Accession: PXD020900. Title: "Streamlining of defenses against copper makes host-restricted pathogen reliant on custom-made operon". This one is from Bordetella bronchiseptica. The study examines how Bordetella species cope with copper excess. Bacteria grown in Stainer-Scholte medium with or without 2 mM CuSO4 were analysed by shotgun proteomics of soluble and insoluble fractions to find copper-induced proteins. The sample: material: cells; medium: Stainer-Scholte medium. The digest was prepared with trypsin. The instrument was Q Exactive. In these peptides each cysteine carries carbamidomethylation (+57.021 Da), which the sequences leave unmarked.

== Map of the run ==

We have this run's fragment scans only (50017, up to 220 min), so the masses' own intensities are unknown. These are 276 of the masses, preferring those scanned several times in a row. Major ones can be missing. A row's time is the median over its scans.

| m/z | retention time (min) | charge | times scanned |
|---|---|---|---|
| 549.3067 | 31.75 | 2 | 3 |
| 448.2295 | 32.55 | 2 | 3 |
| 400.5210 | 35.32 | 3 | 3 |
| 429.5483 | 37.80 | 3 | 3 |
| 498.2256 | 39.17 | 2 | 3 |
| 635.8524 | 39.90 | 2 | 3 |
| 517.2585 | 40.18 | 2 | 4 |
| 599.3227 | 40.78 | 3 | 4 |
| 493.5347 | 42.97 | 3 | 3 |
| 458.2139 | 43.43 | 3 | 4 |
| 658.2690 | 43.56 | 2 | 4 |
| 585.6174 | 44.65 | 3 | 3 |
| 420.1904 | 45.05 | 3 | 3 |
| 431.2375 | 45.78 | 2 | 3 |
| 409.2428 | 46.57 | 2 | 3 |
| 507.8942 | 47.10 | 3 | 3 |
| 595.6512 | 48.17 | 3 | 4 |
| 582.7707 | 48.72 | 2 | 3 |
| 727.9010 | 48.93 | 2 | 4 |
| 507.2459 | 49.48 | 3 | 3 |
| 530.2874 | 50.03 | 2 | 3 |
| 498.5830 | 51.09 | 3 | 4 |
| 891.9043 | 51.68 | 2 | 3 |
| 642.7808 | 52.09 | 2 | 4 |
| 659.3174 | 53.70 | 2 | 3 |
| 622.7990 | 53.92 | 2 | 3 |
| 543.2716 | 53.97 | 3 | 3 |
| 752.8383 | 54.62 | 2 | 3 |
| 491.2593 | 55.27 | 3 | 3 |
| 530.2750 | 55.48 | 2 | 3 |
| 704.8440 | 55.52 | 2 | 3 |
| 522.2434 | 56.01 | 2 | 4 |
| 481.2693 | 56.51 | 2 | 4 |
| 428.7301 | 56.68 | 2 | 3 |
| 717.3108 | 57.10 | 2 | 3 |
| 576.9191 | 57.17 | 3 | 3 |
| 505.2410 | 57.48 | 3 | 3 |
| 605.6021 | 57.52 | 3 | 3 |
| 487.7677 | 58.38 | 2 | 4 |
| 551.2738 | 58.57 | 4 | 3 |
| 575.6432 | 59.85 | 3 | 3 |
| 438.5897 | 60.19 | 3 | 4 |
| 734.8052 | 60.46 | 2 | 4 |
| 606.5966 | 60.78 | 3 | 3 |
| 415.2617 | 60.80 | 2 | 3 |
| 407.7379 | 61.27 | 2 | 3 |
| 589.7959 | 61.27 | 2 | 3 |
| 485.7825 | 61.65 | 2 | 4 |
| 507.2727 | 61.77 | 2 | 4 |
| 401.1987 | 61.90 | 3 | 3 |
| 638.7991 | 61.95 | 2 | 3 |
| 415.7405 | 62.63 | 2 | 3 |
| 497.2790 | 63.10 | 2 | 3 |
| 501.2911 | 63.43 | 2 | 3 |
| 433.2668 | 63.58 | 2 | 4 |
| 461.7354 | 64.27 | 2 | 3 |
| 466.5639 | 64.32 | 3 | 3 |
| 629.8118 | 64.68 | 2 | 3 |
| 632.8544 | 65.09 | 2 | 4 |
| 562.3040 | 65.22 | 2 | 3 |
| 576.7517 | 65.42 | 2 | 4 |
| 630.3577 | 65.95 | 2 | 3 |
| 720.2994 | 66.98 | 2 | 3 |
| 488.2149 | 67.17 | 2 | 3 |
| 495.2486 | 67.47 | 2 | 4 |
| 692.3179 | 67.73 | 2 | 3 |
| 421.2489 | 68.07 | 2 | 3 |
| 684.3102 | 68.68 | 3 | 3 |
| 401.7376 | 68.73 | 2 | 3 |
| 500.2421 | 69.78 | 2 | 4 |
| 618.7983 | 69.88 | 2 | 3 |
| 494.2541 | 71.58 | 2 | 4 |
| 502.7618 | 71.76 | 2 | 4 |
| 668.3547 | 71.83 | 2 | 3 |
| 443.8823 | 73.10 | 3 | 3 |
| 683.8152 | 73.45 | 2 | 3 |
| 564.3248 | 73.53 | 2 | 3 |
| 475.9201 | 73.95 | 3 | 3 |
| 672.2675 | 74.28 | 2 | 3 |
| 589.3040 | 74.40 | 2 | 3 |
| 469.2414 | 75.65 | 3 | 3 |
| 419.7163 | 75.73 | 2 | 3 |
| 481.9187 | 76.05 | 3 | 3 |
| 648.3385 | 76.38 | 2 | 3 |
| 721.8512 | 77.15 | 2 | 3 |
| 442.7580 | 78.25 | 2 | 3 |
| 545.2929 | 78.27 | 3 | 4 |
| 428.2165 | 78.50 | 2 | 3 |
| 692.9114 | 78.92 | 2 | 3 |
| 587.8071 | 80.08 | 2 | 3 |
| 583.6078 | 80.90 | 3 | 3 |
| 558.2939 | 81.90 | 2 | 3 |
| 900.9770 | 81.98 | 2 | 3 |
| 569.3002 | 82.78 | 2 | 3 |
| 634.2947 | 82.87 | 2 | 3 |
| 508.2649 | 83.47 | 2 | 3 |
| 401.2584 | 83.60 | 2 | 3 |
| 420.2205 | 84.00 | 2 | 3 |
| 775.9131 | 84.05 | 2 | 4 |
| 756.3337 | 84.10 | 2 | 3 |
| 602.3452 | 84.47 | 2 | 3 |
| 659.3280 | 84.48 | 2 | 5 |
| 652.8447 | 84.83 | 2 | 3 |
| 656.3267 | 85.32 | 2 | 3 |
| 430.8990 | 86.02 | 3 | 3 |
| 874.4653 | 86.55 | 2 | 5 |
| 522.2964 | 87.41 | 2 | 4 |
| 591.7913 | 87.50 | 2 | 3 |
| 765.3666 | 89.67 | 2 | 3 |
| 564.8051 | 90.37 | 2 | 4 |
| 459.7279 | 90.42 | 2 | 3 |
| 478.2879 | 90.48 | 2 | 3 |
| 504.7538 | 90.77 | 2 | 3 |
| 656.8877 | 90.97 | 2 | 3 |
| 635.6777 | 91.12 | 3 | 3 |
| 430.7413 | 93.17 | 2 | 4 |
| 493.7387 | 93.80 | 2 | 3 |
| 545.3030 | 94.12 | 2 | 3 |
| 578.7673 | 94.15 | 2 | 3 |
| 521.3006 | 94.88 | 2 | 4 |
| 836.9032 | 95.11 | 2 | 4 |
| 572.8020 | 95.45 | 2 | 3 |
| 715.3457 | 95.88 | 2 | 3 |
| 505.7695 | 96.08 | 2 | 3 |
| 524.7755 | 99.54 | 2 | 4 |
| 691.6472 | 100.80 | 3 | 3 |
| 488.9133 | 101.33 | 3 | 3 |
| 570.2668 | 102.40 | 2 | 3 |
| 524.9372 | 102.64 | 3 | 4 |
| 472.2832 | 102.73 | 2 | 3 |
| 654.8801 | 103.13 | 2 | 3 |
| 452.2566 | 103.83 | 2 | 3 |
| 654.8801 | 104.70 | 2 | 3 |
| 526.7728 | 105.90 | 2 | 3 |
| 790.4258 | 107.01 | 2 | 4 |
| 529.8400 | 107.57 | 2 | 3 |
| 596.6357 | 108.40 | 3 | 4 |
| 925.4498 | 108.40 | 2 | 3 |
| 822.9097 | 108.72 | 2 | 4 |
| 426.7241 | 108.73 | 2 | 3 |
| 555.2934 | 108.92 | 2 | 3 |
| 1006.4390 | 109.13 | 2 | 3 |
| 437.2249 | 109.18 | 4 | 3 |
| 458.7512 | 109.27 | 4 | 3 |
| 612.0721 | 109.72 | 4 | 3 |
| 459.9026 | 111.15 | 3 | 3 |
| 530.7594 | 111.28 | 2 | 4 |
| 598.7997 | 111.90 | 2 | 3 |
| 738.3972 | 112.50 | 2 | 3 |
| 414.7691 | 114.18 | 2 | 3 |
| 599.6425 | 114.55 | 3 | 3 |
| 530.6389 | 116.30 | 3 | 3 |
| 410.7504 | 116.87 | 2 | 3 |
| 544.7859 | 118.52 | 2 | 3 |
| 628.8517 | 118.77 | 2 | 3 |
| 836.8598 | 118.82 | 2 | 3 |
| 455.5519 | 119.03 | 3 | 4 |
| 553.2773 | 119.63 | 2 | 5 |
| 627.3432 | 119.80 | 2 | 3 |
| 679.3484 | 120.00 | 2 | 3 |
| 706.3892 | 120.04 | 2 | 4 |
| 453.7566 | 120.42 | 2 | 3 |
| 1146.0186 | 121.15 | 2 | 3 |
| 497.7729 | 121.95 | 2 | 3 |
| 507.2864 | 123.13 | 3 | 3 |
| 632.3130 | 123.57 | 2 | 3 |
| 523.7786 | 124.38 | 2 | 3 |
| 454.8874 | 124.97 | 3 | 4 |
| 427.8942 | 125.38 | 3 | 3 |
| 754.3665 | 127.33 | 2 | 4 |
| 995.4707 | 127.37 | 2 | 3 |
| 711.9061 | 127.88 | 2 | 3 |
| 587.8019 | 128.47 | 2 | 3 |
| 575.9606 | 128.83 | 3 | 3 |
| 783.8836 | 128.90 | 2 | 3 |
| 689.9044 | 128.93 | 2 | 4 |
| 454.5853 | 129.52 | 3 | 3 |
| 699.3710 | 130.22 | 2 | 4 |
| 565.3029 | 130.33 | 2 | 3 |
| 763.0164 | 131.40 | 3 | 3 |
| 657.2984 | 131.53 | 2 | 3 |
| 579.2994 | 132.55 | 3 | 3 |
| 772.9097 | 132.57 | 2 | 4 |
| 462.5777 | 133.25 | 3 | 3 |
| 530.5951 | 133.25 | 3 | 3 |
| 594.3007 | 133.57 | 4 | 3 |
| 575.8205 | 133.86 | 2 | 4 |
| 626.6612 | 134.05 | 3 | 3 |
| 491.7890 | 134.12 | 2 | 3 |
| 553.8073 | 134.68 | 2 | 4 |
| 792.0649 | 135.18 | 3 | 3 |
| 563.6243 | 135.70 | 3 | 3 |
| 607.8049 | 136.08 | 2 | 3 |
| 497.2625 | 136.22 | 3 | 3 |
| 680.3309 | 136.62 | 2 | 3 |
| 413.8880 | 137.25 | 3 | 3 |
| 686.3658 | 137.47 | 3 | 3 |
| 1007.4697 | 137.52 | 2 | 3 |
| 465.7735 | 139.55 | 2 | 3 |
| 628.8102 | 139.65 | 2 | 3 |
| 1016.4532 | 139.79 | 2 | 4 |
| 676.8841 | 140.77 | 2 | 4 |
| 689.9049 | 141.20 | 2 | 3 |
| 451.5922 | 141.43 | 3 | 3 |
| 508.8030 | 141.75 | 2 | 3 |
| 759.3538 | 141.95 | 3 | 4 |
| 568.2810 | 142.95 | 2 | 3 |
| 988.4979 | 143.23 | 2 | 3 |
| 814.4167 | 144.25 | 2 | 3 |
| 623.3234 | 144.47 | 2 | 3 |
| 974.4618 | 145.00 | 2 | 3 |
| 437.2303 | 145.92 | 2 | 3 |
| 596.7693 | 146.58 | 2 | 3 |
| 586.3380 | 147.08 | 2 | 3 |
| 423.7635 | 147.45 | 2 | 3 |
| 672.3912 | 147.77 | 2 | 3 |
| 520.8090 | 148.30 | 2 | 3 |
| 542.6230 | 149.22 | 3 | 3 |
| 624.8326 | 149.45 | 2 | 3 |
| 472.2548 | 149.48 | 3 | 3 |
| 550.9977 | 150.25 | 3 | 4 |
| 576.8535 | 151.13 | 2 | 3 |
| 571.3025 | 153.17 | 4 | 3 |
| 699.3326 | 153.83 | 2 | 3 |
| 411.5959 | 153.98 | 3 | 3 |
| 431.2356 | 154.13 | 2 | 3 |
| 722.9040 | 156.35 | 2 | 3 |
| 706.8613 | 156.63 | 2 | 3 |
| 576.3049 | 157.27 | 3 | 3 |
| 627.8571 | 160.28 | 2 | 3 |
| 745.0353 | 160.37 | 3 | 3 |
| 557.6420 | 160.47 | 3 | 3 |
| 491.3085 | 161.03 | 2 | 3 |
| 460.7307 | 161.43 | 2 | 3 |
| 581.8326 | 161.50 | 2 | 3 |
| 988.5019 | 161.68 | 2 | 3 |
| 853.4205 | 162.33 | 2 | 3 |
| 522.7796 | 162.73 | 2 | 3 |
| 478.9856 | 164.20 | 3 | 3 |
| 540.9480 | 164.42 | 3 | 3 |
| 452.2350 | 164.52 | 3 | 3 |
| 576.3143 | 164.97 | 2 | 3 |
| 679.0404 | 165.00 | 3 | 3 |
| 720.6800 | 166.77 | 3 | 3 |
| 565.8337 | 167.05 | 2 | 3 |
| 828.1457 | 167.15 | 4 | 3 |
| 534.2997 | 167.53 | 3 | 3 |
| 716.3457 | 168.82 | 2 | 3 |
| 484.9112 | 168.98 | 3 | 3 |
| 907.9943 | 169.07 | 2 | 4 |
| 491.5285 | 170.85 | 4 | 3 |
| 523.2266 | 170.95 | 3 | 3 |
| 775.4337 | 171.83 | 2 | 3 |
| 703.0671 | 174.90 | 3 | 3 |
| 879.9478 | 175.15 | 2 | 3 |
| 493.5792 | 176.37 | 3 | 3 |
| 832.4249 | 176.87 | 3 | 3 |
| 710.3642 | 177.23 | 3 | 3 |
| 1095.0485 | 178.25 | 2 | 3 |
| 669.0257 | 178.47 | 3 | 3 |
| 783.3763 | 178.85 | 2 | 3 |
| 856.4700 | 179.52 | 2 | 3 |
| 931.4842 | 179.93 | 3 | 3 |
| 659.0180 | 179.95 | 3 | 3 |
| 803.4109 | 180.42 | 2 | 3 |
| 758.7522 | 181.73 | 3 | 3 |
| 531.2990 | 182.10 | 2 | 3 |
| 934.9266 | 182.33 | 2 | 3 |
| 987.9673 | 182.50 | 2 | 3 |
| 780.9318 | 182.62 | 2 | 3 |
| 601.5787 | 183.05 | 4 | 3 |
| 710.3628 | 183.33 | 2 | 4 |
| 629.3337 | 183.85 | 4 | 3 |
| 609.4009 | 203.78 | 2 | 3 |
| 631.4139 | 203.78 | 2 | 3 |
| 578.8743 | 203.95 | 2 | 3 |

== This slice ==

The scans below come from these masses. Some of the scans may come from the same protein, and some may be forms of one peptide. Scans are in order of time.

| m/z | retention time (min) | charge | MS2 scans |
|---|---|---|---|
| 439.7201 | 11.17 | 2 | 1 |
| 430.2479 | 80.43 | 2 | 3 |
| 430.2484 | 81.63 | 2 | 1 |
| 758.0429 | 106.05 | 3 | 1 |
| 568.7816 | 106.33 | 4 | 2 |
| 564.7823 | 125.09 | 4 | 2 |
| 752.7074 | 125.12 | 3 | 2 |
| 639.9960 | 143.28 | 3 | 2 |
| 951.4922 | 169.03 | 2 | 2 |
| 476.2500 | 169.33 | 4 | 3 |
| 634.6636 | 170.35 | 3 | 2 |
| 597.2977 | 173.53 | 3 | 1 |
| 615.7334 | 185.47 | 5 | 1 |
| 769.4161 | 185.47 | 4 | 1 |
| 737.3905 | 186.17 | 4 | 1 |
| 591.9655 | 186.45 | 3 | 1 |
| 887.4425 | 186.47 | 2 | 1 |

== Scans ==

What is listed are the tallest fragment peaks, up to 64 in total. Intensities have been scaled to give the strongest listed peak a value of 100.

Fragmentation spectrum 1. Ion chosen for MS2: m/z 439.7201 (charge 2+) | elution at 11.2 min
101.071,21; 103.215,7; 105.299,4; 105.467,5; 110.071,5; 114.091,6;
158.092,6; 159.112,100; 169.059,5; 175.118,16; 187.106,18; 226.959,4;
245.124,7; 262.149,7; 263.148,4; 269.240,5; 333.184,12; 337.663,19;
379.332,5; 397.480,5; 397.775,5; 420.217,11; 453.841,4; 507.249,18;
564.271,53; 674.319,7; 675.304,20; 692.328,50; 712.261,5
Identified fragments: 175.118 -> y1 +R, 262.149 -> y2 +S, 333.184 -> y3 +A, 420.217 -> y4 +S, 507.249 -> y5 +S, 564.271 -> y6 +G, 692.328 -> y7 +Q, 187.106 -> b2 +SV, 158.092 -> y1-NH3, 245.124 -> y2-NH3, 674.319 -> y7-H2O, 675.304 -> y7-NH3, 337.663 -> y7-H2O 2+, 159.112 -> a2, 101.071 -> imm(Q)
Shortlist:
1) SVQGSSASR | high
Protein: Large ribosomal subunit protein bL25 (rplY, Q7WNY3)

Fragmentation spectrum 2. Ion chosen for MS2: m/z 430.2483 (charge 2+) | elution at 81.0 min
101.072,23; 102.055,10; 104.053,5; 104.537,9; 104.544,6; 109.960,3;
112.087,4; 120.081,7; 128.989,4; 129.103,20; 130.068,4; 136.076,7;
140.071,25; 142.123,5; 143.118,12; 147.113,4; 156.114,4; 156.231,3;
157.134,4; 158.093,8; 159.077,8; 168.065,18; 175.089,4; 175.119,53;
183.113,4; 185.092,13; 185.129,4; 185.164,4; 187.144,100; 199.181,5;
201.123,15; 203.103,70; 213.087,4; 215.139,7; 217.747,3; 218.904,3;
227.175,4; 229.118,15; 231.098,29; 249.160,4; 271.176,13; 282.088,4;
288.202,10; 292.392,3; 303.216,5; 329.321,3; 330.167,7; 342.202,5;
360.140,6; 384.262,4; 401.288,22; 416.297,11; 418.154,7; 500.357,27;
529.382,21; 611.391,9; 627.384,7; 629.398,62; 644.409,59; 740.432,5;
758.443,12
Identified fragments: 175.119 -> y1 +R, 288.202 -> y2 +L, 401.288 -> y3 +L, 500.357 -> y4 +V, 629.398 -> y5 +E, 758.443 -> y6 +E, 231.098 -> b2 +TE, 360.140 -> b3 +E, 158.093 -> y1-NH3, 271.176 -> y2-NH3, 384.262 -> y3-NH3, 611.391 -> y5-H2O, 740.432 -> y6-H2O, 213.087 -> b2-H2O, 203.103 -> a2, 342.202 -> internal-EVL, 102.055 -> imm(E), 112.087 -> imm(R-NH3)
Shortlist:
1) TEEVLLR | high
Protein: Large ribosomal subunit protein bL25 (rplY, Q7WNY3)
Probable second peptide in the scan: TLDLLKR, 2+, precursor 429.77. Ions: 215.139 -> b2, 303.216 -> y2, 330.167 -> b3, 416.297 -> y3, 529.382 -> y4, 644.409 -> y5

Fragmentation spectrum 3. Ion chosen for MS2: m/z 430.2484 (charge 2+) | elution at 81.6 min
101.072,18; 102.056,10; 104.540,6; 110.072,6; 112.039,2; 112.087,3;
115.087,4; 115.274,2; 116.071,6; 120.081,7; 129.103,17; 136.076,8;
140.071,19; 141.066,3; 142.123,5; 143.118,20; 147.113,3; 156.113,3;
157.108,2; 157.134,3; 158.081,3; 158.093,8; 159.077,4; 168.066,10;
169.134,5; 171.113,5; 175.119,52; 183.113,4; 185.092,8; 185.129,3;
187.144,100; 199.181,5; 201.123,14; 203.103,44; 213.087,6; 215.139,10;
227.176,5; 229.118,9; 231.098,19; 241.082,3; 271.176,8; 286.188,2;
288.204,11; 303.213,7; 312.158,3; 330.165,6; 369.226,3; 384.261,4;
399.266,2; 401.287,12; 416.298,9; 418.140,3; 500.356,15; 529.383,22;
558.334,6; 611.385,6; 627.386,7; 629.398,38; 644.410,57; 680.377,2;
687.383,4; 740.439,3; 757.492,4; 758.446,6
Same precursor as scan 2. Shared peaks include that scan's b2, y1, y2, y3, y4, y5 and y6.
Identified fragments: 175.119 -> y1 +R, 288.204 -> y2 +L, 401.287 -> y3 +L, 500.356 -> y4 +V, 629.398 -> y5 +E, 758.446 -> y6 +E, 231.098 -> b2 +TE, 157.108 -> y1-H2O, 158.093 -> y1-NH3, 271.176 -> y2-NH3, 384.261 -> y3-NH3, 611.385 -> y5-H2O, 213.087 -> b2-H2O, 203.103 -> a2, 102.056 -> imm(E), 112.087 -> imm(R-NH3)
Shortlist:
1) TEEVLLR | high
Protein: Large ribosomal subunit protein bL25 (rplY, Q7WNY3)
Probable second peptide in the scan: TLDLLKR, 2+, precursor 429.77. Ions: 215.139 -> b2, 303.213 -> y2, 330.165 -> b3, 416.298 -> y3, 529.383 -> y4, 644.410 -> y5, 757.492 -> y6

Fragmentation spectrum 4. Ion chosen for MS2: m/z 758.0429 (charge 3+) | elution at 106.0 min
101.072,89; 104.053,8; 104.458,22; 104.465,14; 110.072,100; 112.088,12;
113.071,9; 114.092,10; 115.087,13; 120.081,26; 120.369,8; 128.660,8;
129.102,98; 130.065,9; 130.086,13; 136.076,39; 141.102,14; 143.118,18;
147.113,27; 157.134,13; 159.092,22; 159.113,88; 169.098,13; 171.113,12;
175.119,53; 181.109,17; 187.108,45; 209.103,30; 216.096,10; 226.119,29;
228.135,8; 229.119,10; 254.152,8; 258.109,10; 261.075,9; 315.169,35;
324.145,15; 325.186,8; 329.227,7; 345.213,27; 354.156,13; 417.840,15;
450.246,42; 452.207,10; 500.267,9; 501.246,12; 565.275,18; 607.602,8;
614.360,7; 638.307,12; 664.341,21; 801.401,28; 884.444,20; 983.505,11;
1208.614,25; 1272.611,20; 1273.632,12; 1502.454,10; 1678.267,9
Identified fragments: 175.119 -> y1 +R, 450.246 -> y3 +FQ, 565.275 -> y4 +D, 664.341 -> y5 +V, 801.401 -> y6 +H, 1272.611 -> y10, 187.108 -> b2 +SV, 315.169 -> b3 +Q, 501.246 -> b4 +W, 638.307 -> b5 +H, 884.444 -> y7-CH4SO, 983.505 -> y8-CH4SO, 1208.614 -> y10-CH4SO, 169.098 -> b2-H2O, 159.113 -> a2, 181.109 -> internal-HA-CO, 209.103 -> internal-HA, 226.119 -> internal-PQ, 228.135 -> internal-VQ, 324.145 -> internal-WH, 325.186 -> internal-PQV, 452.207 -> internal-QWH, 101.072 -> imm(Q), 104.053 -> imm(M), 110.072 -> imm(H), 112.088 -> imm(R-NH3), 120.081 -> imm(F), 136.076 -> imm(Y), 159.092 -> imm(W)
Shortlist:
1) SVQWHAYKPQVM[Oxidation]HVDFQR | high
Protein: Large ribosomal subunit protein bL25 (rplY, Q7WNY3)

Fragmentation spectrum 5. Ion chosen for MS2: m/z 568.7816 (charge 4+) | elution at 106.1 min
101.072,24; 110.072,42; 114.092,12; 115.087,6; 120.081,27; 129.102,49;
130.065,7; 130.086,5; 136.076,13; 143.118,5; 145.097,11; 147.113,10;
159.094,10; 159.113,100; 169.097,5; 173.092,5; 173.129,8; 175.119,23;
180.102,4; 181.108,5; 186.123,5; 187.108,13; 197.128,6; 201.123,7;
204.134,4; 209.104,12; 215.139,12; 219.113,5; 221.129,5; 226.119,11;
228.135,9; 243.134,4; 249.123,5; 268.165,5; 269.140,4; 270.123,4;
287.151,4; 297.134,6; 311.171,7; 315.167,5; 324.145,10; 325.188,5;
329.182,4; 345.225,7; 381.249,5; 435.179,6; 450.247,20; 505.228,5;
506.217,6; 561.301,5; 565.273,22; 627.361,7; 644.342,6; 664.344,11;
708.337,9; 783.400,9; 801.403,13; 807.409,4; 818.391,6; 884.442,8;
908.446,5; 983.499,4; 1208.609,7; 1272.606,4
Same neutral mass as scan 4, at another charge and at about the same time. Recurring here: scan 4's b2, b3, y1, y3, y4, y5, y6 and y10.
Identified fragments: 175.119 -> y1 +R, 450.247 -> y3 +FQ, 565.273 -> y4 +D, 664.344 -> y5 +V, 801.403 -> y6 +H, 1272.606 -> y10, 187.108 -> b2 +SV, 315.167 -> b3 +Q, 884.442 -> y7-CH4SO, 169.097 -> b2-H2O, 159.113 -> a2, 181.108 -> internal-HA-CO, 209.104 -> internal-HA, 226.119 -> internal-PQ, 228.135 -> internal-VQ, 324.145 -> internal-WH, 325.188 -> internal-PQV, 101.072 -> imm(Q), 110.072 -> imm(H), 120.081 -> imm(F), 136.076 -> imm(Y), 159.094 -> imm(W)
Shortlist:
1) SVQWHAYKPQVM[Oxidation]HVDFQR | fairly high
Protein: Large ribosomal subunit protein bL25 (rplY, Q7WNY3)

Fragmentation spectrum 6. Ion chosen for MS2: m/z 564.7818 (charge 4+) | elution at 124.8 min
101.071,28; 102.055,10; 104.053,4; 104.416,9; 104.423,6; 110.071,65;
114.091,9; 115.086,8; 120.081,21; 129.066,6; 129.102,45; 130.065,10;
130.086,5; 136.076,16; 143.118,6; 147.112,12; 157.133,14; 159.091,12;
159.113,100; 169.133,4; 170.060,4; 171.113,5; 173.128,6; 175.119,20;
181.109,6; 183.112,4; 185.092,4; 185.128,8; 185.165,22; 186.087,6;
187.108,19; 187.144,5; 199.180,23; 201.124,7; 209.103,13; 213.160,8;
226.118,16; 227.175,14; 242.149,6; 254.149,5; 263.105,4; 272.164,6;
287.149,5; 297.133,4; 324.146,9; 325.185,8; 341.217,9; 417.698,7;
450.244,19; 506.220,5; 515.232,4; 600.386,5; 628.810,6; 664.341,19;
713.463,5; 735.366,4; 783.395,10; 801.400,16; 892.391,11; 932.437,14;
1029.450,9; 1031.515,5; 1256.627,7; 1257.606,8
Against scan 5, the neutral mass is about 16.00 Da lighter. Recurring here: that scan's b2, y1, y3, y5 and y6. Shifted by that mass: scan 5's y10 to 1256.627.
Identified fragments: 175.119 -> y1 +R, 450.244 -> y3 +FQ, 664.341 -> y5 +VD, 801.400 -> y6 +H, 932.437 -> y7 +M, 1031.515 -> y8 +V, 1256.627 -> y10 +PQ, 628.810 -> y10 2+, 187.108 -> b2 +SV, 783.395 -> y6-H2O, 159.113 -> a2, 181.109 -> internal-HA-CO, 209.103 -> internal-HA, 226.118 -> internal-PQ, 263.105 -> internal-DF, 324.146 -> internal-WH, 325.185 -> internal-PQV, 101.071 -> imm(Q), 104.053 -> imm(M), 110.071 -> imm(H), 120.081 -> imm(F), 136.076 -> imm(Y), 159.091 -> imm(W)
Shortlist:
1) SVQWHAYKPQVMHVDFQR | fairly high
Protein: Large ribosomal subunit protein bL25 (rplY, Q7WNY3)

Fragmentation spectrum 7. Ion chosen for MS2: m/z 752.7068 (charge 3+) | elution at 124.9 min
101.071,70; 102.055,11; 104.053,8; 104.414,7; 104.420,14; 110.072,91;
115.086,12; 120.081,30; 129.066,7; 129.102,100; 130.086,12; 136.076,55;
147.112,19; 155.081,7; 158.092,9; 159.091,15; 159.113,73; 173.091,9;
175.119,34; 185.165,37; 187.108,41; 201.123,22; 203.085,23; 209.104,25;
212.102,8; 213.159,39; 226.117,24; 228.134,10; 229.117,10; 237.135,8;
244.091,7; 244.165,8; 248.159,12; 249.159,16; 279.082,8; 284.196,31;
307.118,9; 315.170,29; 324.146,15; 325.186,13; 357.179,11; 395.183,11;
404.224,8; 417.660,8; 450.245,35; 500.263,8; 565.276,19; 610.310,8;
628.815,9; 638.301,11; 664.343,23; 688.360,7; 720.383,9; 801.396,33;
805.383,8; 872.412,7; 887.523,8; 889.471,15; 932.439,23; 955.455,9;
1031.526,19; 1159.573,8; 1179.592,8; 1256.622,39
The same neutral mass as scan 6, in a different charge state and at about the same time. Shared peaks include scan 6's y1, y3, y5, y6, y7, y8, y10 and y10 2+.
Identified fragments: 175.119 -> y1 +R, 450.245 -> y3 +FQ, 565.276 -> y4 +D, 664.343 -> y5 +V, 801.396 -> y6 +H, 932.439 -> y7 +M, 1031.526 -> y8 +V, 1159.573 -> y9 +Q, 1256.622 -> y10 +P, 628.815 -> y10 2+, 187.108 -> b2 +SV, 315.170 -> b3 +Q, 638.301 -> b5 +WH, 872.412 -> b7 +AY, 158.092 -> y1-NH3, 159.113 -> a2, 610.310 -> a5, 209.104 -> internal-HA, 226.117 -> internal-PQ, 228.134 -> internal-VQ, 237.135 -> internal-HV, 324.146 -> internal-WH, 325.186 -> internal-PQV, 395.183 -> internal-WHA, 500.263 -> internal-HAYK, 101.071 -> imm(Q), 104.053 -> imm(M), 110.072 -> imm(H), 120.081 -> imm(F), 136.076 -> imm(Y), 159.091 -> imm(W)
Shortlist:
1) SVQWHAYKPQVMHVDFQR | high
Protein: Large ribosomal subunit protein bL25 (rplY, Q7WNY3)

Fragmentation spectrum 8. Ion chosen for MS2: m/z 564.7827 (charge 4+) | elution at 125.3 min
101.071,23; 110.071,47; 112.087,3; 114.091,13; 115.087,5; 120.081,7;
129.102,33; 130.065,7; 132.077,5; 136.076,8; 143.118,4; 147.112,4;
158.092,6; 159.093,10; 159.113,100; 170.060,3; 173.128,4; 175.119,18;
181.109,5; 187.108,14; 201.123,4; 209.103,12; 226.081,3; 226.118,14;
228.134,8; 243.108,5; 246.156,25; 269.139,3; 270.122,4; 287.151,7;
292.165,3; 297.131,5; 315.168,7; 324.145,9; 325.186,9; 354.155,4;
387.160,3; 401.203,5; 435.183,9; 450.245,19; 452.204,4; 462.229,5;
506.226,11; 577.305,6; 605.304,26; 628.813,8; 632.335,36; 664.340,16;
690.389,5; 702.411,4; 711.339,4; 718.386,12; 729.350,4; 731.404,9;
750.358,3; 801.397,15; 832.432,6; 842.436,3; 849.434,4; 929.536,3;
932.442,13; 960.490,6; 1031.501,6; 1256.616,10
The same neutral mass as scan 7, at another charge and at about the same time. Shared peaks include scan 7's b3, y1, y3, y5, y6, y7, y10 and y10 2+.
Identified fragments: 175.119 -> y1 +R, 450.245 -> y3 +FQ, 664.340 -> y5 +VD, 801.397 -> y6 +H, 401.203 -> y6 2+, 932.442 -> y7 +M, 1031.501 -> y8 +V, 1256.616 -> y10 +PQ, 628.813 -> y10 2+, 187.108 -> b2 +SV, 315.168 -> b3 +Q, 158.092 -> y1-NH3, 159.113 -> a2, 181.109 -> internal-HA-CO, 209.103 -> internal-HA, 226.118 -> internal-PQ, 228.134 -> internal-VQ, 292.165 -> internal-YK, 324.145 -> internal-WH, 325.186 -> internal-PQV, 452.204 -> internal-QWH, 101.071 -> imm(Q), 110.071 -> imm(H), 112.087 -> imm(R-NH3), 120.081 -> imm(F), 136.076 -> imm(Y), 159.093 -> imm(W)
Shortlist:
1) SVQWHAYKPQVMHVDFQR | high
Protein: Large ribosomal subunit protein bL25 (rplY, Q7WNY3)
Probable second peptide in the scan: RYDAVINQVGITDAR, 3+, precursor 564.30. Ions: 246.156 -> y2, 462.229 -> y4, 605.304 -> b5, 632.335 -> y6, 718.386 -> b6, 731.404 -> y7, 832.432 -> b7, 960.490 -> b8

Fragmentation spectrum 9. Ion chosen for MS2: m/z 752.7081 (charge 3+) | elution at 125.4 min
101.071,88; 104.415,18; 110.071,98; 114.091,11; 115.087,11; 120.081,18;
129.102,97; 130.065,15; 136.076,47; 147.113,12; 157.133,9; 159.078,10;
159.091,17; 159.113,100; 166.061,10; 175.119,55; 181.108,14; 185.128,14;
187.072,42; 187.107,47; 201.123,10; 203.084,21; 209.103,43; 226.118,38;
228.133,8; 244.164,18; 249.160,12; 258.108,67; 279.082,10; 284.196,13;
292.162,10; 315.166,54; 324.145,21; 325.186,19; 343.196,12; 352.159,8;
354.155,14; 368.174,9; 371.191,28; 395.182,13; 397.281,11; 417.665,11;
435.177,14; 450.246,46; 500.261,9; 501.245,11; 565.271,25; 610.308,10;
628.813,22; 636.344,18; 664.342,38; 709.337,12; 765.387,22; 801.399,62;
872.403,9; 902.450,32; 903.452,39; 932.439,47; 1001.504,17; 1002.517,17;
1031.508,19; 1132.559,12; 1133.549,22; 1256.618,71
Same neutral mass as scan 8, in a different charge state and at about the same time. Recurring here: scan 8's y1, y3, y5, y6, y7, y8, y10 and y10 2+.
Identified fragments: 175.119 -> y1 +R, 450.246 -> y3 +FQ, 565.271 -> y4 +D, 664.342 -> y5 +V, 801.399 -> y6 +H, 932.439 -> y7 +M, 1031.508 -> y8 +V, 1256.618 -> y10 +PQ, 628.813 -> y10 2+, 187.107 -> b2 +SV, 315.166 -> b3 +Q, 501.245 -> b4 +W, 709.337 -> b6 +HA, 872.403 -> b7 +Y, 765.387 -> y12-H2O 2+, 159.113 -> a2, 181.108 -> internal-HA-CO, 209.103 -> internal-HA, 226.118 -> internal-PQ, 228.133 -> internal-VQ, 324.145 -> internal-WH, 325.186 -> internal-PQV, 352.159 -> internal-HVD, 368.174 -> internal-VMH, 395.182 -> internal-WHA, 500.261 -> internal-HAYK, 101.071 -> imm(Q), 110.071 -> imm(H), 120.081 -> imm(F), 136.076 -> imm(Y), 159.091 -> imm(W)
Shortlist:
1) SVQWHAYKPQVMHVDFQR | high
Protein: Large ribosomal subunit protein bL25 (rplY, Q7WNY3)
Probable second peptide in the scan: DAAIMVHEGGYALR, 2+, precursor 751.87. Ions: 187.072 -> b2, 258.108 -> b3, 371.191 -> b4, 636.344 -> y6, 902.450 -> y8, 1132.559 -> y10

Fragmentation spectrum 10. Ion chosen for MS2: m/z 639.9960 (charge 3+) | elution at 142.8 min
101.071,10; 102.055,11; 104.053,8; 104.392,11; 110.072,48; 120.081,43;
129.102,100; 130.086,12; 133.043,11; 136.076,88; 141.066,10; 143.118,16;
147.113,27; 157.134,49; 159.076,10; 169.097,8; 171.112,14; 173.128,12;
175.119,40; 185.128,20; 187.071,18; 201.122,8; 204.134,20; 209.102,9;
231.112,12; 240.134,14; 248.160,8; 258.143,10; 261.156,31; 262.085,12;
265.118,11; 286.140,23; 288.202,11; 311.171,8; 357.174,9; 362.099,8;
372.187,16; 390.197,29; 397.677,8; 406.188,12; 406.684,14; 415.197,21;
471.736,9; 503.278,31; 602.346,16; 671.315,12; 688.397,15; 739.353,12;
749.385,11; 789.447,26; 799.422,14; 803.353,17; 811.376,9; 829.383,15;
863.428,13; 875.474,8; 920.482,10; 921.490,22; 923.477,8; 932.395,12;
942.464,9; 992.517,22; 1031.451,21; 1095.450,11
Identified fragments: 147.113 -> y1 +K, 204.134 -> y2 +G, 261.156 -> y3 +G, 390.197 -> y4 +E, 503.278 -> y5 +I, 602.346 -> y6 +V, 749.385 -> y7 +M[Oxidation], 863.428 -> y8 +N, 258.143 -> b2 +KE, 671.315 -> b5 +EFH, 829.383 -> b7 +AS, 415.197 -> b7 2+, 942.464 -> b8 +I, 471.736 -> b8 2+, 129.102 -> y1-H2O, 130.086 -> y1-NH3, 372.187 -> y4-H2O, 240.134 -> b2-H2O, 811.376 -> b7-H2O, 406.188 -> b7-H2O 2+, 406.684 -> b7-NH3 2+, 357.174 -> internal-IEGG, 102.055 -> imm(E), 104.053 -> imm(M), 110.072 -> imm(H), 120.081 -> imm(F)
Shortlist:
1) KEEFHASILNM[Oxidation]VIEGGK | high
Protein: Large ribosomal subunit protein bL25 (rplY, Q7WNY3)

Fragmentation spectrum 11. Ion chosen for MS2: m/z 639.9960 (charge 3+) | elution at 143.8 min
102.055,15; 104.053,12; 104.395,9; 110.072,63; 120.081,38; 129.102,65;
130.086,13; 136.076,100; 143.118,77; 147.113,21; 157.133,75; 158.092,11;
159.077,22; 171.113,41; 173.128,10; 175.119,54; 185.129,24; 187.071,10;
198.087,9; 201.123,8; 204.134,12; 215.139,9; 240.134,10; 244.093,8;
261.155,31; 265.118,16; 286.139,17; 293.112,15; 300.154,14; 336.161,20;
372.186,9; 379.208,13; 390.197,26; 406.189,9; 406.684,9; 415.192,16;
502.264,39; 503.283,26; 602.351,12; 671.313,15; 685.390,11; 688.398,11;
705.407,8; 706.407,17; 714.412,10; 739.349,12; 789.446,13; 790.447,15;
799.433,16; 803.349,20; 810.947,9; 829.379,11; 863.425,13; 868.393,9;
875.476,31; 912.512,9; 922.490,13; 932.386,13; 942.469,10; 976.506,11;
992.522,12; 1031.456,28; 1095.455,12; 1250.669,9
The same precursor as scan 10. Recurring here: scan 10's b8, y1, y2, y3, y4, y5, y6 and y8.
Identified fragments: 147.113 -> y1 +K, 204.134 -> y2 +G, 261.155 -> y3 +G, 390.197 -> y4 +E, 503.283 -> y5 +I, 602.351 -> y6 +V, 863.425 -> y8 +NM[Oxidation], 976.506 -> y9 +L, 671.313 -> b5, 336.161 -> b5 2+, 829.379 -> b7 +AS, 415.192 -> b7 2+, 942.469 -> b8 +I, 129.102 -> y1-H2O, 130.086 -> y1-NH3, 372.186 -> y4-H2O, 685.390 -> y7-CH4SO, 799.433 -> y8-CH4SO, 912.512 -> y9-CH4SO, 240.134 -> b2-H2O, 406.189 -> b7-H2O 2+, 406.684 -> b7-NH3 2+, 244.093 -> internal-EGG, 102.055 -> imm(E), 104.053 -> imm(M), 110.072 -> imm(H), 120.081 -> imm(F)
Shortlist:
1) KEEFHASILNM[Oxidation]VIEGGK | high
Protein: Large ribosomal subunit protein bL25 (rplY, Q7WNY3)
Probable second peptide in the scan: AVEITRPGGPEVLVPTER, 3+, precursor 640.69. Ions: 171.113 -> b2, 175.119 -> y1, 300.154 -> b3, 502.264 -> y4, 714.412 -> y6, 1250.669 -> y12

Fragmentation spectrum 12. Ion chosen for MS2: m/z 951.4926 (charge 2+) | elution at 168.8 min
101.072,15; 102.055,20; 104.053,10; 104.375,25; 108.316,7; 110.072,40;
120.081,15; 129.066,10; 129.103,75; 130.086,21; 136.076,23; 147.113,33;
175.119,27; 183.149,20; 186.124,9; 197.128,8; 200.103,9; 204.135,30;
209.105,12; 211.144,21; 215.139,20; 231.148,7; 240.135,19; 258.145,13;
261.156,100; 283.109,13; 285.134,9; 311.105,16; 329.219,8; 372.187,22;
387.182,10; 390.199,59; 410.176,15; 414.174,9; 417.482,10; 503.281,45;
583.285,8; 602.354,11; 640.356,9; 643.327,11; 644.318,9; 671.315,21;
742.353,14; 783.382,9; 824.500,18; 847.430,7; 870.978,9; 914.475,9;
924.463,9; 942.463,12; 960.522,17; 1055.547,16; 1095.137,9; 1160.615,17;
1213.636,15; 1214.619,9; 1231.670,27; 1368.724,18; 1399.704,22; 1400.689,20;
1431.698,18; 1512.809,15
Relative to scan 10, the neutral mass is about 16.00 Da lighter. Recurring here: scan 10's b5, b8, y1, y2, y3, y4, y5 and y6. Shifted by that mass: scan 10's y8 to 847.430.
Identified fragments: 147.113 -> y1 +K, 204.135 -> y2 +G, 261.156 -> y3 +G, 390.199 -> y4 +E, 503.281 -> y5 +I, 602.354 -> y6 +V, 847.430 -> y8 +NM, 960.522 -> y9 +L, 1160.615 -> y11 +SI, 1231.670 -> y12 +A, 1368.724 -> y13 +H, 258.145 -> b2 +KE, 387.182 -> b3 +E, 671.315 -> b5 +FH, 742.353 -> b6 +A, 942.463 -> b8 +SI, 1055.547 -> b9 +L, 1399.704 -> b12 +NMV, 1512.809 -> b13 +I, 129.103 -> y1-H2O, 130.086 -> y1-NH3, 186.124 -> y2-H2O, 372.187 -> y4-H2O, 240.135 -> b2-H2O, 924.463 -> b8-H2O, 914.475 -> a8, 209.105 -> internal-HA, 285.134 -> internal-FH, 414.174 -> internal-EFH, 102.055 -> imm(E), 104.053 -> imm(M), 110.072 -> imm(H), 120.081 -> imm(F)
Shortlist:
1) KEEFHASILNMVIEGGK | high
Protein: Large ribosomal subunit protein bL25 (rplY, Q7WNY3)

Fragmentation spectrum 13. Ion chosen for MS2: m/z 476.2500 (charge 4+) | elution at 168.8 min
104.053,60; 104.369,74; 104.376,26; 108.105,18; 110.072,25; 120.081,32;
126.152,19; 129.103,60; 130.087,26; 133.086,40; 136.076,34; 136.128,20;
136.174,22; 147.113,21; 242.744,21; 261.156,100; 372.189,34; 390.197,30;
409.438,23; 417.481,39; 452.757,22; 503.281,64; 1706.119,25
The same neutral mass as scan 12, at another charge and at about the same time. The peaks in common include that scan's y1, y3, y4 and y5.
Identified fragments: 147.113 -> y1 +K, 261.156 -> y3 +GG, 390.197 -> y4 +E, 503.281 -> y5 +I, 129.103 -> y1-H2O, 130.087 -> y1-NH3, 372.189 -> y4-H2O, 104.053 -> imm(M), 110.072 -> imm(H), 120.081 -> imm(F)
Shortlist:
1) KEEFHASILNMVIEGGK | fairly high
Protein: Large ribosomal subunit protein bL25 (rplY, Q7WNY3)

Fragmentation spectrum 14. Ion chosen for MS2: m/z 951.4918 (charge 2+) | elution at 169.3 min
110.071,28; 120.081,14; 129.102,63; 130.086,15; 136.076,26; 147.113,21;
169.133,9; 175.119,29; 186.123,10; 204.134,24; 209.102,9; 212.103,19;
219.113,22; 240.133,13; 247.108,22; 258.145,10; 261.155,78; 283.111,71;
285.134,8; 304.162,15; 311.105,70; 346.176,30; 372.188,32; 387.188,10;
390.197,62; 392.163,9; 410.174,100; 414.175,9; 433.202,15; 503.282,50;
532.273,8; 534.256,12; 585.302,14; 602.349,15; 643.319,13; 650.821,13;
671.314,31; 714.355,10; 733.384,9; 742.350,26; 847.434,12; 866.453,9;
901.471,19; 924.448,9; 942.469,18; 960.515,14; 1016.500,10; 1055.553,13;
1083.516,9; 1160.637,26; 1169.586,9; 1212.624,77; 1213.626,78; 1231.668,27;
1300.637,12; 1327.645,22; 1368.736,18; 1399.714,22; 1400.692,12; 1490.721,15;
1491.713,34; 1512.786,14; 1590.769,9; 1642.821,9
The same precursor as scan 12. Shared peaks include scan 12's y4, y5, y6, y8, y9, y11, y12 and y13.
Identified fragments: 147.113 -> y1 +K, 204.134 -> y2 +G, 261.155 -> y3 +G, 390.197 -> y4 +E, 503.282 -> y5 +I, 602.349 -> y6 +V, 733.384 -> y7 +M, 847.434 -> y8 +N, 960.515 -> y9 +L, 1160.637 -> y11 +SI, 1231.668 -> y12 +A, 1368.736 -> y13 +H, 258.145 -> b2 +KE, 387.188 -> b3 +E, 534.256 -> b4 +F, 671.314 -> b5 +H, 742.350 -> b6 +A, 942.469 -> b8 +SI, 1055.553 -> b9 +L, 1169.586 -> b10 +N, 585.302 -> b10 2+, 1300.637 -> b11 +M, 650.821 -> b11 2+, 1399.714 -> b12 +V, 1512.786 -> b13 +I, 129.102 -> y1-H2O, 130.086 -> y1-NH3, 186.123 -> y2-H2O, 372.188 -> y4-H2O, 240.133 -> b2-H2O, 924.448 -> b8-H2O, 643.319 -> a5, 714.355 -> a6, 209.102 -> internal-HA, 285.134 -> internal-FH, 414.175 -> internal-EFH, 110.071 -> imm(H), 120.081 -> imm(F)
Shortlist:
1) KEEFHASILNMVIEGGK | high
Protein: Large ribosomal subunit protein bL25 (rplY, Q7WNY3)
Probable second peptide in the scan: M[Oxidation]YVYDPVDQQLVEER, 2+, precursor 950.44. Ions: 175.119 -> y1, 304.162 -> y2, 311.105 -> b2, 410.174 -> b3, 433.202 -> y3, 532.273 -> y4, 901.471 -> y7, 1016.500 -> y8, 1212.624 -> y10, 1327.645 -> y11

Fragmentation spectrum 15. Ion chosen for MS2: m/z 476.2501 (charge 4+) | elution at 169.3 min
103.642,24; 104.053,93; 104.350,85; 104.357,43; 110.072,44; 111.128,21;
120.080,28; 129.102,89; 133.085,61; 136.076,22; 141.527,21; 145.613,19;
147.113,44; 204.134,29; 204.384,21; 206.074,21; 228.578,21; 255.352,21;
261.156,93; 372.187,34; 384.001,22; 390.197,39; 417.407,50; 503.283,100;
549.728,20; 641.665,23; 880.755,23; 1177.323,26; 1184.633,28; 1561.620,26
Same precursor as scan 13. Shared peaks include scan 13's y1, y3, y4 and y5.
Identified fragments: 147.113 -> y1 +K, 204.134 -> y2 +G, 261.156 -> y3 +G, 390.197 -> y4 +E, 503.283 -> y5 +I, 129.102 -> y1-H2O, 372.187 -> y4-H2O, 104.053 -> imm(M), 110.072 -> imm(H), 120.080 -> imm(F)
Shortlist:
1) KEEFHASILNMVIEGGK | fairly high
Protein: Large ribosomal subunit protein bL25 (rplY, Q7WNY3)

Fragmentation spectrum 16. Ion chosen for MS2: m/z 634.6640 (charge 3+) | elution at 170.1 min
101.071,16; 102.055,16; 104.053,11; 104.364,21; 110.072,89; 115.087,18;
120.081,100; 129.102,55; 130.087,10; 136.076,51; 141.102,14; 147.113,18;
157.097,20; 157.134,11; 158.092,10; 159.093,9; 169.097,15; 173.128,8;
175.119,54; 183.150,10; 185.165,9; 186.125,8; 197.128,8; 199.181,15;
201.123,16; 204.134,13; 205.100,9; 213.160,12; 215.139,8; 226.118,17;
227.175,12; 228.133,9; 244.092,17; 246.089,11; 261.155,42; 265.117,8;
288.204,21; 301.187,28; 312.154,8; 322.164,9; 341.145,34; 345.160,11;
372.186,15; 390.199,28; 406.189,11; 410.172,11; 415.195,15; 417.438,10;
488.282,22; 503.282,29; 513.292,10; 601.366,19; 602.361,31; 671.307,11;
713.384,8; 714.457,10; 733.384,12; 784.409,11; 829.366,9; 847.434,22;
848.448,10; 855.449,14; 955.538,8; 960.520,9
Same neutral mass as scan 12, in a different charge state. Recurring here: that scan's y1, y2, y3, y4, y5, y8 and y9.
Identified fragments: 147.113 -> y1 +K, 204.134 -> y2 +G, 261.155 -> y3 +G, 390.199 -> y4 +E, 503.282 -> y5 +I, 733.384 -> y7 +MV, 847.434 -> y8 +N, 960.520 -> y9 +L, 415.195 -> b7 2+, 129.102 -> y1-H2O, 130.087 -> y1-NH3, 186.125 -> y2-H2O, 372.186 -> y4-H2O, 406.189 -> b7-H2O 2+, 244.092 -> internal-EGG, 345.160 -> internal-NMV, 102.055 -> imm(E), 104.053 -> imm(M), 110.072 -> imm(H), 120.081 -> imm(F)
Shortlist:
1) KEEFHASILNMVIEGGK | high
Protein: Large ribosomal subunit protein bL25 (rplY, Q7WNY3)

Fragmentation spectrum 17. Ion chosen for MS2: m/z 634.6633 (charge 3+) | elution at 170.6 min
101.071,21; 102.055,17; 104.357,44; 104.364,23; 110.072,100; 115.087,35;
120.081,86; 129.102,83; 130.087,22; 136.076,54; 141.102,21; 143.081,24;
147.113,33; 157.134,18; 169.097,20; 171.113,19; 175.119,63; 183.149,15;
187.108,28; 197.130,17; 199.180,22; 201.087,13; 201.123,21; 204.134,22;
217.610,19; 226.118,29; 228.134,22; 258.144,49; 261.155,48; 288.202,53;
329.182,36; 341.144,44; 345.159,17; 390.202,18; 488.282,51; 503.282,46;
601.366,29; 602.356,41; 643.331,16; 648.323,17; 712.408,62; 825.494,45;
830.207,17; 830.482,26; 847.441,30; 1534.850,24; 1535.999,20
Same neutral mass as scan 14, at another charge. The peaks in common include scan 14's b2, y1, y2, y3, y4, y5, y6 and y8.
Identified fragments: 147.113 -> y1 +K, 204.134 -> y2 +G, 261.155 -> y3 +G, 390.202 -> y4 +E, 503.282 -> y5 +I, 602.356 -> y6 +V, 847.441 -> y8 +NM, 258.144 -> b2 +KE, 129.102 -> y1-H2O, 130.087 -> y1-NH3, 187.108 -> y2-NH3, 345.159 -> internal-NMV, 102.055 -> imm(E), 110.072 -> imm(H), 120.081 -> imm(F)
Shortlist:
1) KEEFHASILNMVIEGGK | high
Protein: Large ribosomal subunit protein bL25 (rplY, Q7WNY3)

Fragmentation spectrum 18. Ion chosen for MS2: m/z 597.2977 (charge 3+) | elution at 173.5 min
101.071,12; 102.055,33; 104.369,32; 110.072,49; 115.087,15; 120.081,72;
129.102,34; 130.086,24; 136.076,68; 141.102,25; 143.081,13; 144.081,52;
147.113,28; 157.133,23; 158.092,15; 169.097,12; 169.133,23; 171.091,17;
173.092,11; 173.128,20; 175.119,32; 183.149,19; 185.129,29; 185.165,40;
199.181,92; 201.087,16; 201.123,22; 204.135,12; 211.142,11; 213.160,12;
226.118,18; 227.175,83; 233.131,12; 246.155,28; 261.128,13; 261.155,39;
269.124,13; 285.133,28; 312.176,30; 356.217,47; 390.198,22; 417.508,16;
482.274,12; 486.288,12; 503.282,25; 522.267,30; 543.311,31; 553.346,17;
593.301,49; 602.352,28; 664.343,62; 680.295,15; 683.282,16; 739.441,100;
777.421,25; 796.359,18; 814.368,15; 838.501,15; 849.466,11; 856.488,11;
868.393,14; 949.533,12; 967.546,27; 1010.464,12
Relative to scan 10, the neutral mass is about 128.09 Da lighter. The peaks in common include scan 10's y1, y2, y3, y4, y5 and y6. Shifted by that mass: scan 10's b8 to 814.368 (b7 here).
Identified fragments: 147.113 -> y1 +K, 204.135 -> y2 +G, 261.155 -> y3 +G, 390.198 -> y4 +E, 503.282 -> y5 +I, 602.352 -> y6 +V, 814.368 -> b7, 129.102 -> y1-H2O, 130.086 -> y1-NH3, 683.282 -> b6-H2O, 796.359 -> b7-H2O, 102.055 -> a1, 110.072 -> imm(H), 120.081 -> imm(F)
Shortlist:
1) EEFHASILNM[Oxidation]VIEGGK | fairly high
Protein: Large ribosomal subunit protein bL25 (rplY, Q7WNY3)
Probable second peptide in the scan: FHSPQAAEAALAAFEAR, 3+, precursor 596.30. Ions: 175.119 -> y1, 246.155 -> y2, 285.133 -> b2, 522.267 -> y4, 593.301 -> y5, 664.343 -> y6, 777.421 -> y7, 868.393 -> b8, 1010.464 -> b10

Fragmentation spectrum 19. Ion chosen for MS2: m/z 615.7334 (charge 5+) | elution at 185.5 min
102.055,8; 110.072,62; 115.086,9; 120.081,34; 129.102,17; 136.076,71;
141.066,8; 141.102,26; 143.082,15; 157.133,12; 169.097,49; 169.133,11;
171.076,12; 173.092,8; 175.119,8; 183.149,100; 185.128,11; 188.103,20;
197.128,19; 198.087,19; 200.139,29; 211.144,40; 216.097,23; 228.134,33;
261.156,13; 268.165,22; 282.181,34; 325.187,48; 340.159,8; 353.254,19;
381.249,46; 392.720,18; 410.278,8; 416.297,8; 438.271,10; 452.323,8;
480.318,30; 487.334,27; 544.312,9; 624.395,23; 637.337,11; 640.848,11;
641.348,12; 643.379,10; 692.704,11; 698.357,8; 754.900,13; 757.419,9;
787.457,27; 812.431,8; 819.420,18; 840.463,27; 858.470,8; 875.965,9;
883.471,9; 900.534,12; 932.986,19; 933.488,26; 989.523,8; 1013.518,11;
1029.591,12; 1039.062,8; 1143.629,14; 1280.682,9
Identified fragments: 416.297 -> y3 +LRK, 487.334 -> y4 +A, 624.395 -> y5 +H, 787.457 -> y6 +Y, 900.534 -> y7 +I, 1029.591 -> y8 +E, 1143.629 -> y9 +N, 1280.682 -> y10 +H, 640.848 -> y10 2+, 698.357 -> y11 2+ +D, 754.900 -> y12 2+ +L, 819.420 -> y13 2+ +E, 875.965 -> y14 2+ +I, 932.986 -> y15 2+ +N, 989.523 -> y16 2+ +L, 197.128 -> b2 +VP, 268.165 -> b3 +A, 381.249 -> b4 +I, 480.318 -> b5 +V, 643.379 -> b6 +Y, 757.419 -> b8 +GG, 858.470 -> b9 +T, 129.102 -> y1-H2O, 200.139 -> y3-NH3 2+, 840.463 -> b9-H2O, 169.133 -> a2, 353.254 -> a4, 452.323 -> a5, 115.086 -> internal-AA-CO, 141.102 -> internal-PA-CO, 143.082 -> internal-AA, 157.133 -> internal-AI-CO, 169.097 -> internal-PA, 173.092 -> internal-TA, 183.149 -> internal-PL-CO, 185.128 -> internal-AI, 198.087 -> internal-GGT-H2O, 211.144 -> internal-PL, 216.097 -> internal-GGT, 228.134 -> internal-LN, 282.181 -> internal-PAI, 325.187 -> internal-PLN, 438.271 -> internal-PLNI, 544.312 -> internal-PAIVY, 102.055 -> imm(E), 110.072 -> imm(H), 136.076 -> imm(Y), 641.348 -> y10 2+ M+1, 933.488 -> y15 2+ M+1
Shortlist:
1) VPAIVYGGTAAPLNIELDHNEIYHALRK | high
Protein: Large ribosomal subunit protein bL25 (rplY, Q7WNY3)

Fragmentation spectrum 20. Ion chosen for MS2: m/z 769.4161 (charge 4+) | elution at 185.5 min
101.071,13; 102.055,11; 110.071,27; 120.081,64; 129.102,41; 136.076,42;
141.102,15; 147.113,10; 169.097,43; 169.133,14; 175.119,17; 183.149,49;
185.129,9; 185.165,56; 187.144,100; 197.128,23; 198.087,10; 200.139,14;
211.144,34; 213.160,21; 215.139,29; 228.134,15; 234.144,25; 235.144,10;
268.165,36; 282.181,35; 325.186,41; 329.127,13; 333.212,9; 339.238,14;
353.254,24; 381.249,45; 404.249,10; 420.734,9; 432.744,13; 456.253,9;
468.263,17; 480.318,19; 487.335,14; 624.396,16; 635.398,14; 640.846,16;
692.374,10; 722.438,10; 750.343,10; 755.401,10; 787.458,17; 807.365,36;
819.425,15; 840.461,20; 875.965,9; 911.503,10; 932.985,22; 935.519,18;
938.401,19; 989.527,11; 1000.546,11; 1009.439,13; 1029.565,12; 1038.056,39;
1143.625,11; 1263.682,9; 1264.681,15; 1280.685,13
The same neutral mass as scan 19, in a different charge state and at about the same time. Recurring here: scan 19's y6, y9, y10, y10 2+, y13 2+, y14 2+, y15 2+ and y16 2+.
Identified fragments: 147.113 -> y1 +K, 487.335 -> y4 +ALR, 624.396 -> y5 +H, 787.458 -> y6 +Y, 1143.625 -> y9 +NEI, 1280.685 -> y10 +H, 640.846 -> y10 2+, 819.425 -> y13 2+ +ELD, 875.965 -> y14 2+ +I, 932.985 -> y15 2+ +N, 989.527 -> y16 2+ +L, 1038.056 -> y17 2+ +P, 692.374 -> y17 3+, 197.128 -> b2 +VP, 268.165 -> b3 +A, 381.249 -> b4 +I, 480.318 -> b5 +V, 1000.546 -> b11, 129.102 -> y1-H2O, 200.139 -> y3-NH3 2+, 840.461 -> b9-H2O, 911.503 -> b10-H2O, 169.133 -> a2, 353.254 -> a4, 282.181 -> internal-PAI, 325.186 -> internal-PLN, 102.055 -> imm(E), 110.071 -> imm(H), 136.076 -> imm(Y)
Shortlist:
1) VPAIVYGGTAAPLNIELDHNEIYHALRK | high
Protein: Large ribosomal subunit protein bL25 (rplY, Q7WNY3)
Probable second peptide in the scan: TIPLKPAVEEAFAMGGCEAVSK, 3+, precursor 769.05. Ions: 215.139 -> b2, 234.144 -> y2, 333.212 -> y3, 404.249 -> y4, 750.343 -> y7, 807.365 -> y8, 938.401 -> y9, 1009.439 -> y10

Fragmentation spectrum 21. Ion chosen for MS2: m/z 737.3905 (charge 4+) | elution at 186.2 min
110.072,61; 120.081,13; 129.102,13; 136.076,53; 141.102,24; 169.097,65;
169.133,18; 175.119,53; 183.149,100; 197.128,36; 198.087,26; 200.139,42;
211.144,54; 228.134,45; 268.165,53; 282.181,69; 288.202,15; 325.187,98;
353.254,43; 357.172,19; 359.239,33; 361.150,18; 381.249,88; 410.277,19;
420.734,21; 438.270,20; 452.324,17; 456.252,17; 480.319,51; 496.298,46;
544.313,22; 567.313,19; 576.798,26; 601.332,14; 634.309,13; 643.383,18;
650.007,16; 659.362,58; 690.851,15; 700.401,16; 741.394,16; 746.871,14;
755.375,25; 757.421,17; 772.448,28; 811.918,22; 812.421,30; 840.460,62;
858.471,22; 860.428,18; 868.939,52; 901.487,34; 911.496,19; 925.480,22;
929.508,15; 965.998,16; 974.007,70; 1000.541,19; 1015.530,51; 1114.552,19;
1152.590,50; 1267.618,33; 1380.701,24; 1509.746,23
Relative to scan 19, the neutral mass is about 128.10 Da lighter. Shared peaks include scan 19's b2, b3, b4, b5, b6, b8 and b9. Shifted by that mass: that scan's y3 to 288.202 (y2 here), y4 to 359.239 (y3 here), y5 to 496.298 (y4 here), y6 to 659.362 (y5 here), y7 to 772.448 (y6 here).
Identified fragments: 175.119 -> y1 +R, 288.202 -> y2 +L, 359.239 -> y3 +A, 496.298 -> y4 +H, 659.362 -> y5 +Y, 772.448 -> y6 +I, 901.487 -> y7 +E, 1015.530 -> y8 +N, 1152.590 -> y9 +H, 576.798 -> y9 2+, 1267.618 -> y10 +D, 634.309 -> y10 2+, 1380.701 -> y11 +L, 690.851 -> y11 2+, 1509.746 -> y12 +E, 755.375 -> y12 2+, 811.918 -> y13 2+ +I, 868.939 -> y14 2+ +N, 925.480 -> y15 2+ +L, 974.007 -> y16 2+ +P, 197.128 -> b2 +VP, 268.165 -> b3 +A, 381.249 -> b4 +I, 480.319 -> b5 +V, 643.383 -> b6 +Y, 700.401 -> b7 +G, 757.421 -> b8 +G, 858.471 -> b9 +T, 929.508 -> b10 +A, 1000.541 -> b11 +A, 860.428 -> y14-NH3 2+, 840.460 -> b9-H2O, 911.496 -> b10-H2O, 169.133 -> a2, 353.254 -> a4, 452.324 -> a5, 141.102 -> internal-PA-CO, 169.097 -> internal-PA, 183.149 -> internal-PL-CO, 200.139 -> internal-LN-CO, 211.144 -> internal-PL, 228.134 -> internal-LN, 282.181 -> internal-PAI, 325.187 -> internal-PLN, 438.270 -> internal-PLNI, 544.313 -> internal-PAIVY, 567.313 -> internal-PLNIE, 601.332 -> internal-PAIVYG, 110.072 -> imm(H), 136.076 -> imm(Y), 812.421 -> y13 2+ M+1
Shortlist:
1) VPAIVYGGTAAPLNIELDHNEIYHALR | medium
2) PVAIVYGGTAAPLNIELDHNEIYHALR | very low
The peaks leave doubt about the order of one residue pair.
Protein: Large ribosomal subunit protein bL25 (rplY, Q7WNY3), if the peptide is right

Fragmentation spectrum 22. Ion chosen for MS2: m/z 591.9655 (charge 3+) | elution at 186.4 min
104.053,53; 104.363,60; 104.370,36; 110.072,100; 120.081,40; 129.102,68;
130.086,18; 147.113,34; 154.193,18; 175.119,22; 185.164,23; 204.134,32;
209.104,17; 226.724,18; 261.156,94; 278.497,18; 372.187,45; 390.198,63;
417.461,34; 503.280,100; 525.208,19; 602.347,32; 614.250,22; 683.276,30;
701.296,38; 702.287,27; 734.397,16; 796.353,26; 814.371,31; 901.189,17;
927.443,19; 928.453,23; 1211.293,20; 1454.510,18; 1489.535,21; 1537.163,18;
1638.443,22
Compared with scan 18, this peptide measures about 16.00 Da lighter. Recurring here: scan 18's b7, y1, y2, y3, y4, y5 and y6.
Identified fragments: 147.113 -> y1 +K, 204.134 -> y2 +G, 261.156 -> y3 +G, 390.198 -> y4 +E, 503.280 -> y5 +I, 602.347 -> y6 +V, 614.250 -> b5, 701.296 -> b6 +S, 814.371 -> b7 +I, 927.443 -> b8 +L, 129.102 -> y1-H2O, 130.086 -> y1-NH3, 372.187 -> y4-H2O, 525.208 -> b4-H2O, 683.276 -> b6-H2O, 796.353 -> b7-H2O, 209.104 -> internal-HA, 104.053 -> imm(M), 110.072 -> imm(H), 120.081 -> imm(F)
Shortlist:
1) EEFHASILNMVIEGGK | high
Protein: Large ribosomal subunit protein bL25 (rplY, Q7WNY3)

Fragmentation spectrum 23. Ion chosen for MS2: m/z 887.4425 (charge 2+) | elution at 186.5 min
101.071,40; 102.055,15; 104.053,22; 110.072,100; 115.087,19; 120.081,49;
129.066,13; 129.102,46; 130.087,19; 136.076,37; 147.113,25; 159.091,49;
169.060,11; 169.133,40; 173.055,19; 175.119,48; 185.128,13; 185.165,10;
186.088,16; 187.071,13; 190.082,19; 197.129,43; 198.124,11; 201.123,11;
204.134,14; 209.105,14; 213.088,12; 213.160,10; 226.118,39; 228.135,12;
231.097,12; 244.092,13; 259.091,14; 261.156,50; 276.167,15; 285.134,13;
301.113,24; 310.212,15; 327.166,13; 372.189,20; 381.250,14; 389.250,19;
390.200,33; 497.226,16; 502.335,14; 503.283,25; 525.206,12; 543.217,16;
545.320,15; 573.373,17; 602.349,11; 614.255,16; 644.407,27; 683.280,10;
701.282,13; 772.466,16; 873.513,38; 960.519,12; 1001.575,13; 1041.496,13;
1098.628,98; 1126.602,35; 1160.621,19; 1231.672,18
Same neutral mass as scan 22, in a different charge state and at about the same time. The peaks in common include scan 22's b5, b6, y1, y2, y3, y4, y5 and y6.
Identified fragments: 147.113 -> y1 +K, 204.134 -> y2 +G, 261.156 -> y3 +G, 390.200 -> y4 +E, 503.283 -> y5 +I, 602.349 -> y6 +V, 960.519 -> y9 +LNM, 1160.621 -> y11 +SI, 1231.672 -> y12 +A, 259.091 -> b2 +EE, 543.217 -> b4 +FH, 614.255 -> b5 +A, 701.282 -> b6 +S, 1041.496 -> b9 +ILN, 129.102 -> y1-H2O, 130.087 -> y1-NH3, 372.189 -> y4-H2O, 525.206 -> b4-H2O, 683.280 -> b6-H2O, 102.055 -> a1, 231.097 -> a2, 244.092 -> internal-EGG, 104.053 -> imm(M), 110.072 -> imm(H), 120.081 -> imm(F)
Shortlist:
1) EEFHASILNMVIEGGK | high
Protein: Large ribosomal subunit protein bL25 (rplY, Q7WNY3)

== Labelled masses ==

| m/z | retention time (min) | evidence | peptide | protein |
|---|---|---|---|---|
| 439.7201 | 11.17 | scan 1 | SVQGSSASR | rplY |
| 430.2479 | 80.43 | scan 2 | TEEVLLR | rplY |
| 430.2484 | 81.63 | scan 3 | TEEVLLR | rplY |
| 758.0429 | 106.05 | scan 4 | SVQWHAYKPQVM[Oxidation]HVDFQR | rplY |
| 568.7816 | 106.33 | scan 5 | SVQWHAYKPQVM[Oxidation]HVDFQR | rplY |
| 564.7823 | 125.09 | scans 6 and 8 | SVQWHAYKPQVMHVDFQR | rplY |
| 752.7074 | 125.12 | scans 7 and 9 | SVQWHAYKPQVMHVDFQR | rplY |
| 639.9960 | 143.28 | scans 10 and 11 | KEEFHASILNM[Oxidation]VIEGGK | rplY |
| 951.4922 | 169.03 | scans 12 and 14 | KEEFHASILNMVIEGGK | rplY |
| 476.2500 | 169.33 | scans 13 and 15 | KEEFHASILNMVIEGGK | rplY |
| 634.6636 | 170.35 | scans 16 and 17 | KEEFHASILNMVIEGGK | rplY |
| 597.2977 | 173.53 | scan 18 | EEFHASILNM[Oxidation]VIEGGK | rplY |
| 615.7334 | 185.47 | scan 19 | VPAIVYGGTAAPLNIELDHNEIYHALRK | rplY |
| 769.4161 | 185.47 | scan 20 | VPAIVYGGTAAPLNIELDHNEIYHALRK | rplY |
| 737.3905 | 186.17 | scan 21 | VPAIVYGGTAAPLNIELDHNEIYHALR (uncertain) | rplY, if the peptide is right |
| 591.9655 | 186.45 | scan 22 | EEFHASILNMVIEGGK | rplY |
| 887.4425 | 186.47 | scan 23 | EEFHASILNMVIEGGK | rplY |

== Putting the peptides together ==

- Scans 1, 2, 3, 4, 5, 6, 7, 8, 9, 10, 11, 12, 13, 14, 15, 16, 17, 18, 19, 20, 22 and 23: 6 peptides of Large ribosomal subunit protein bL25 (rplY, Q7WNY3). These scans cover residues 9-17 and 25-93 of its 204 residues. Scan 21 may belong here too.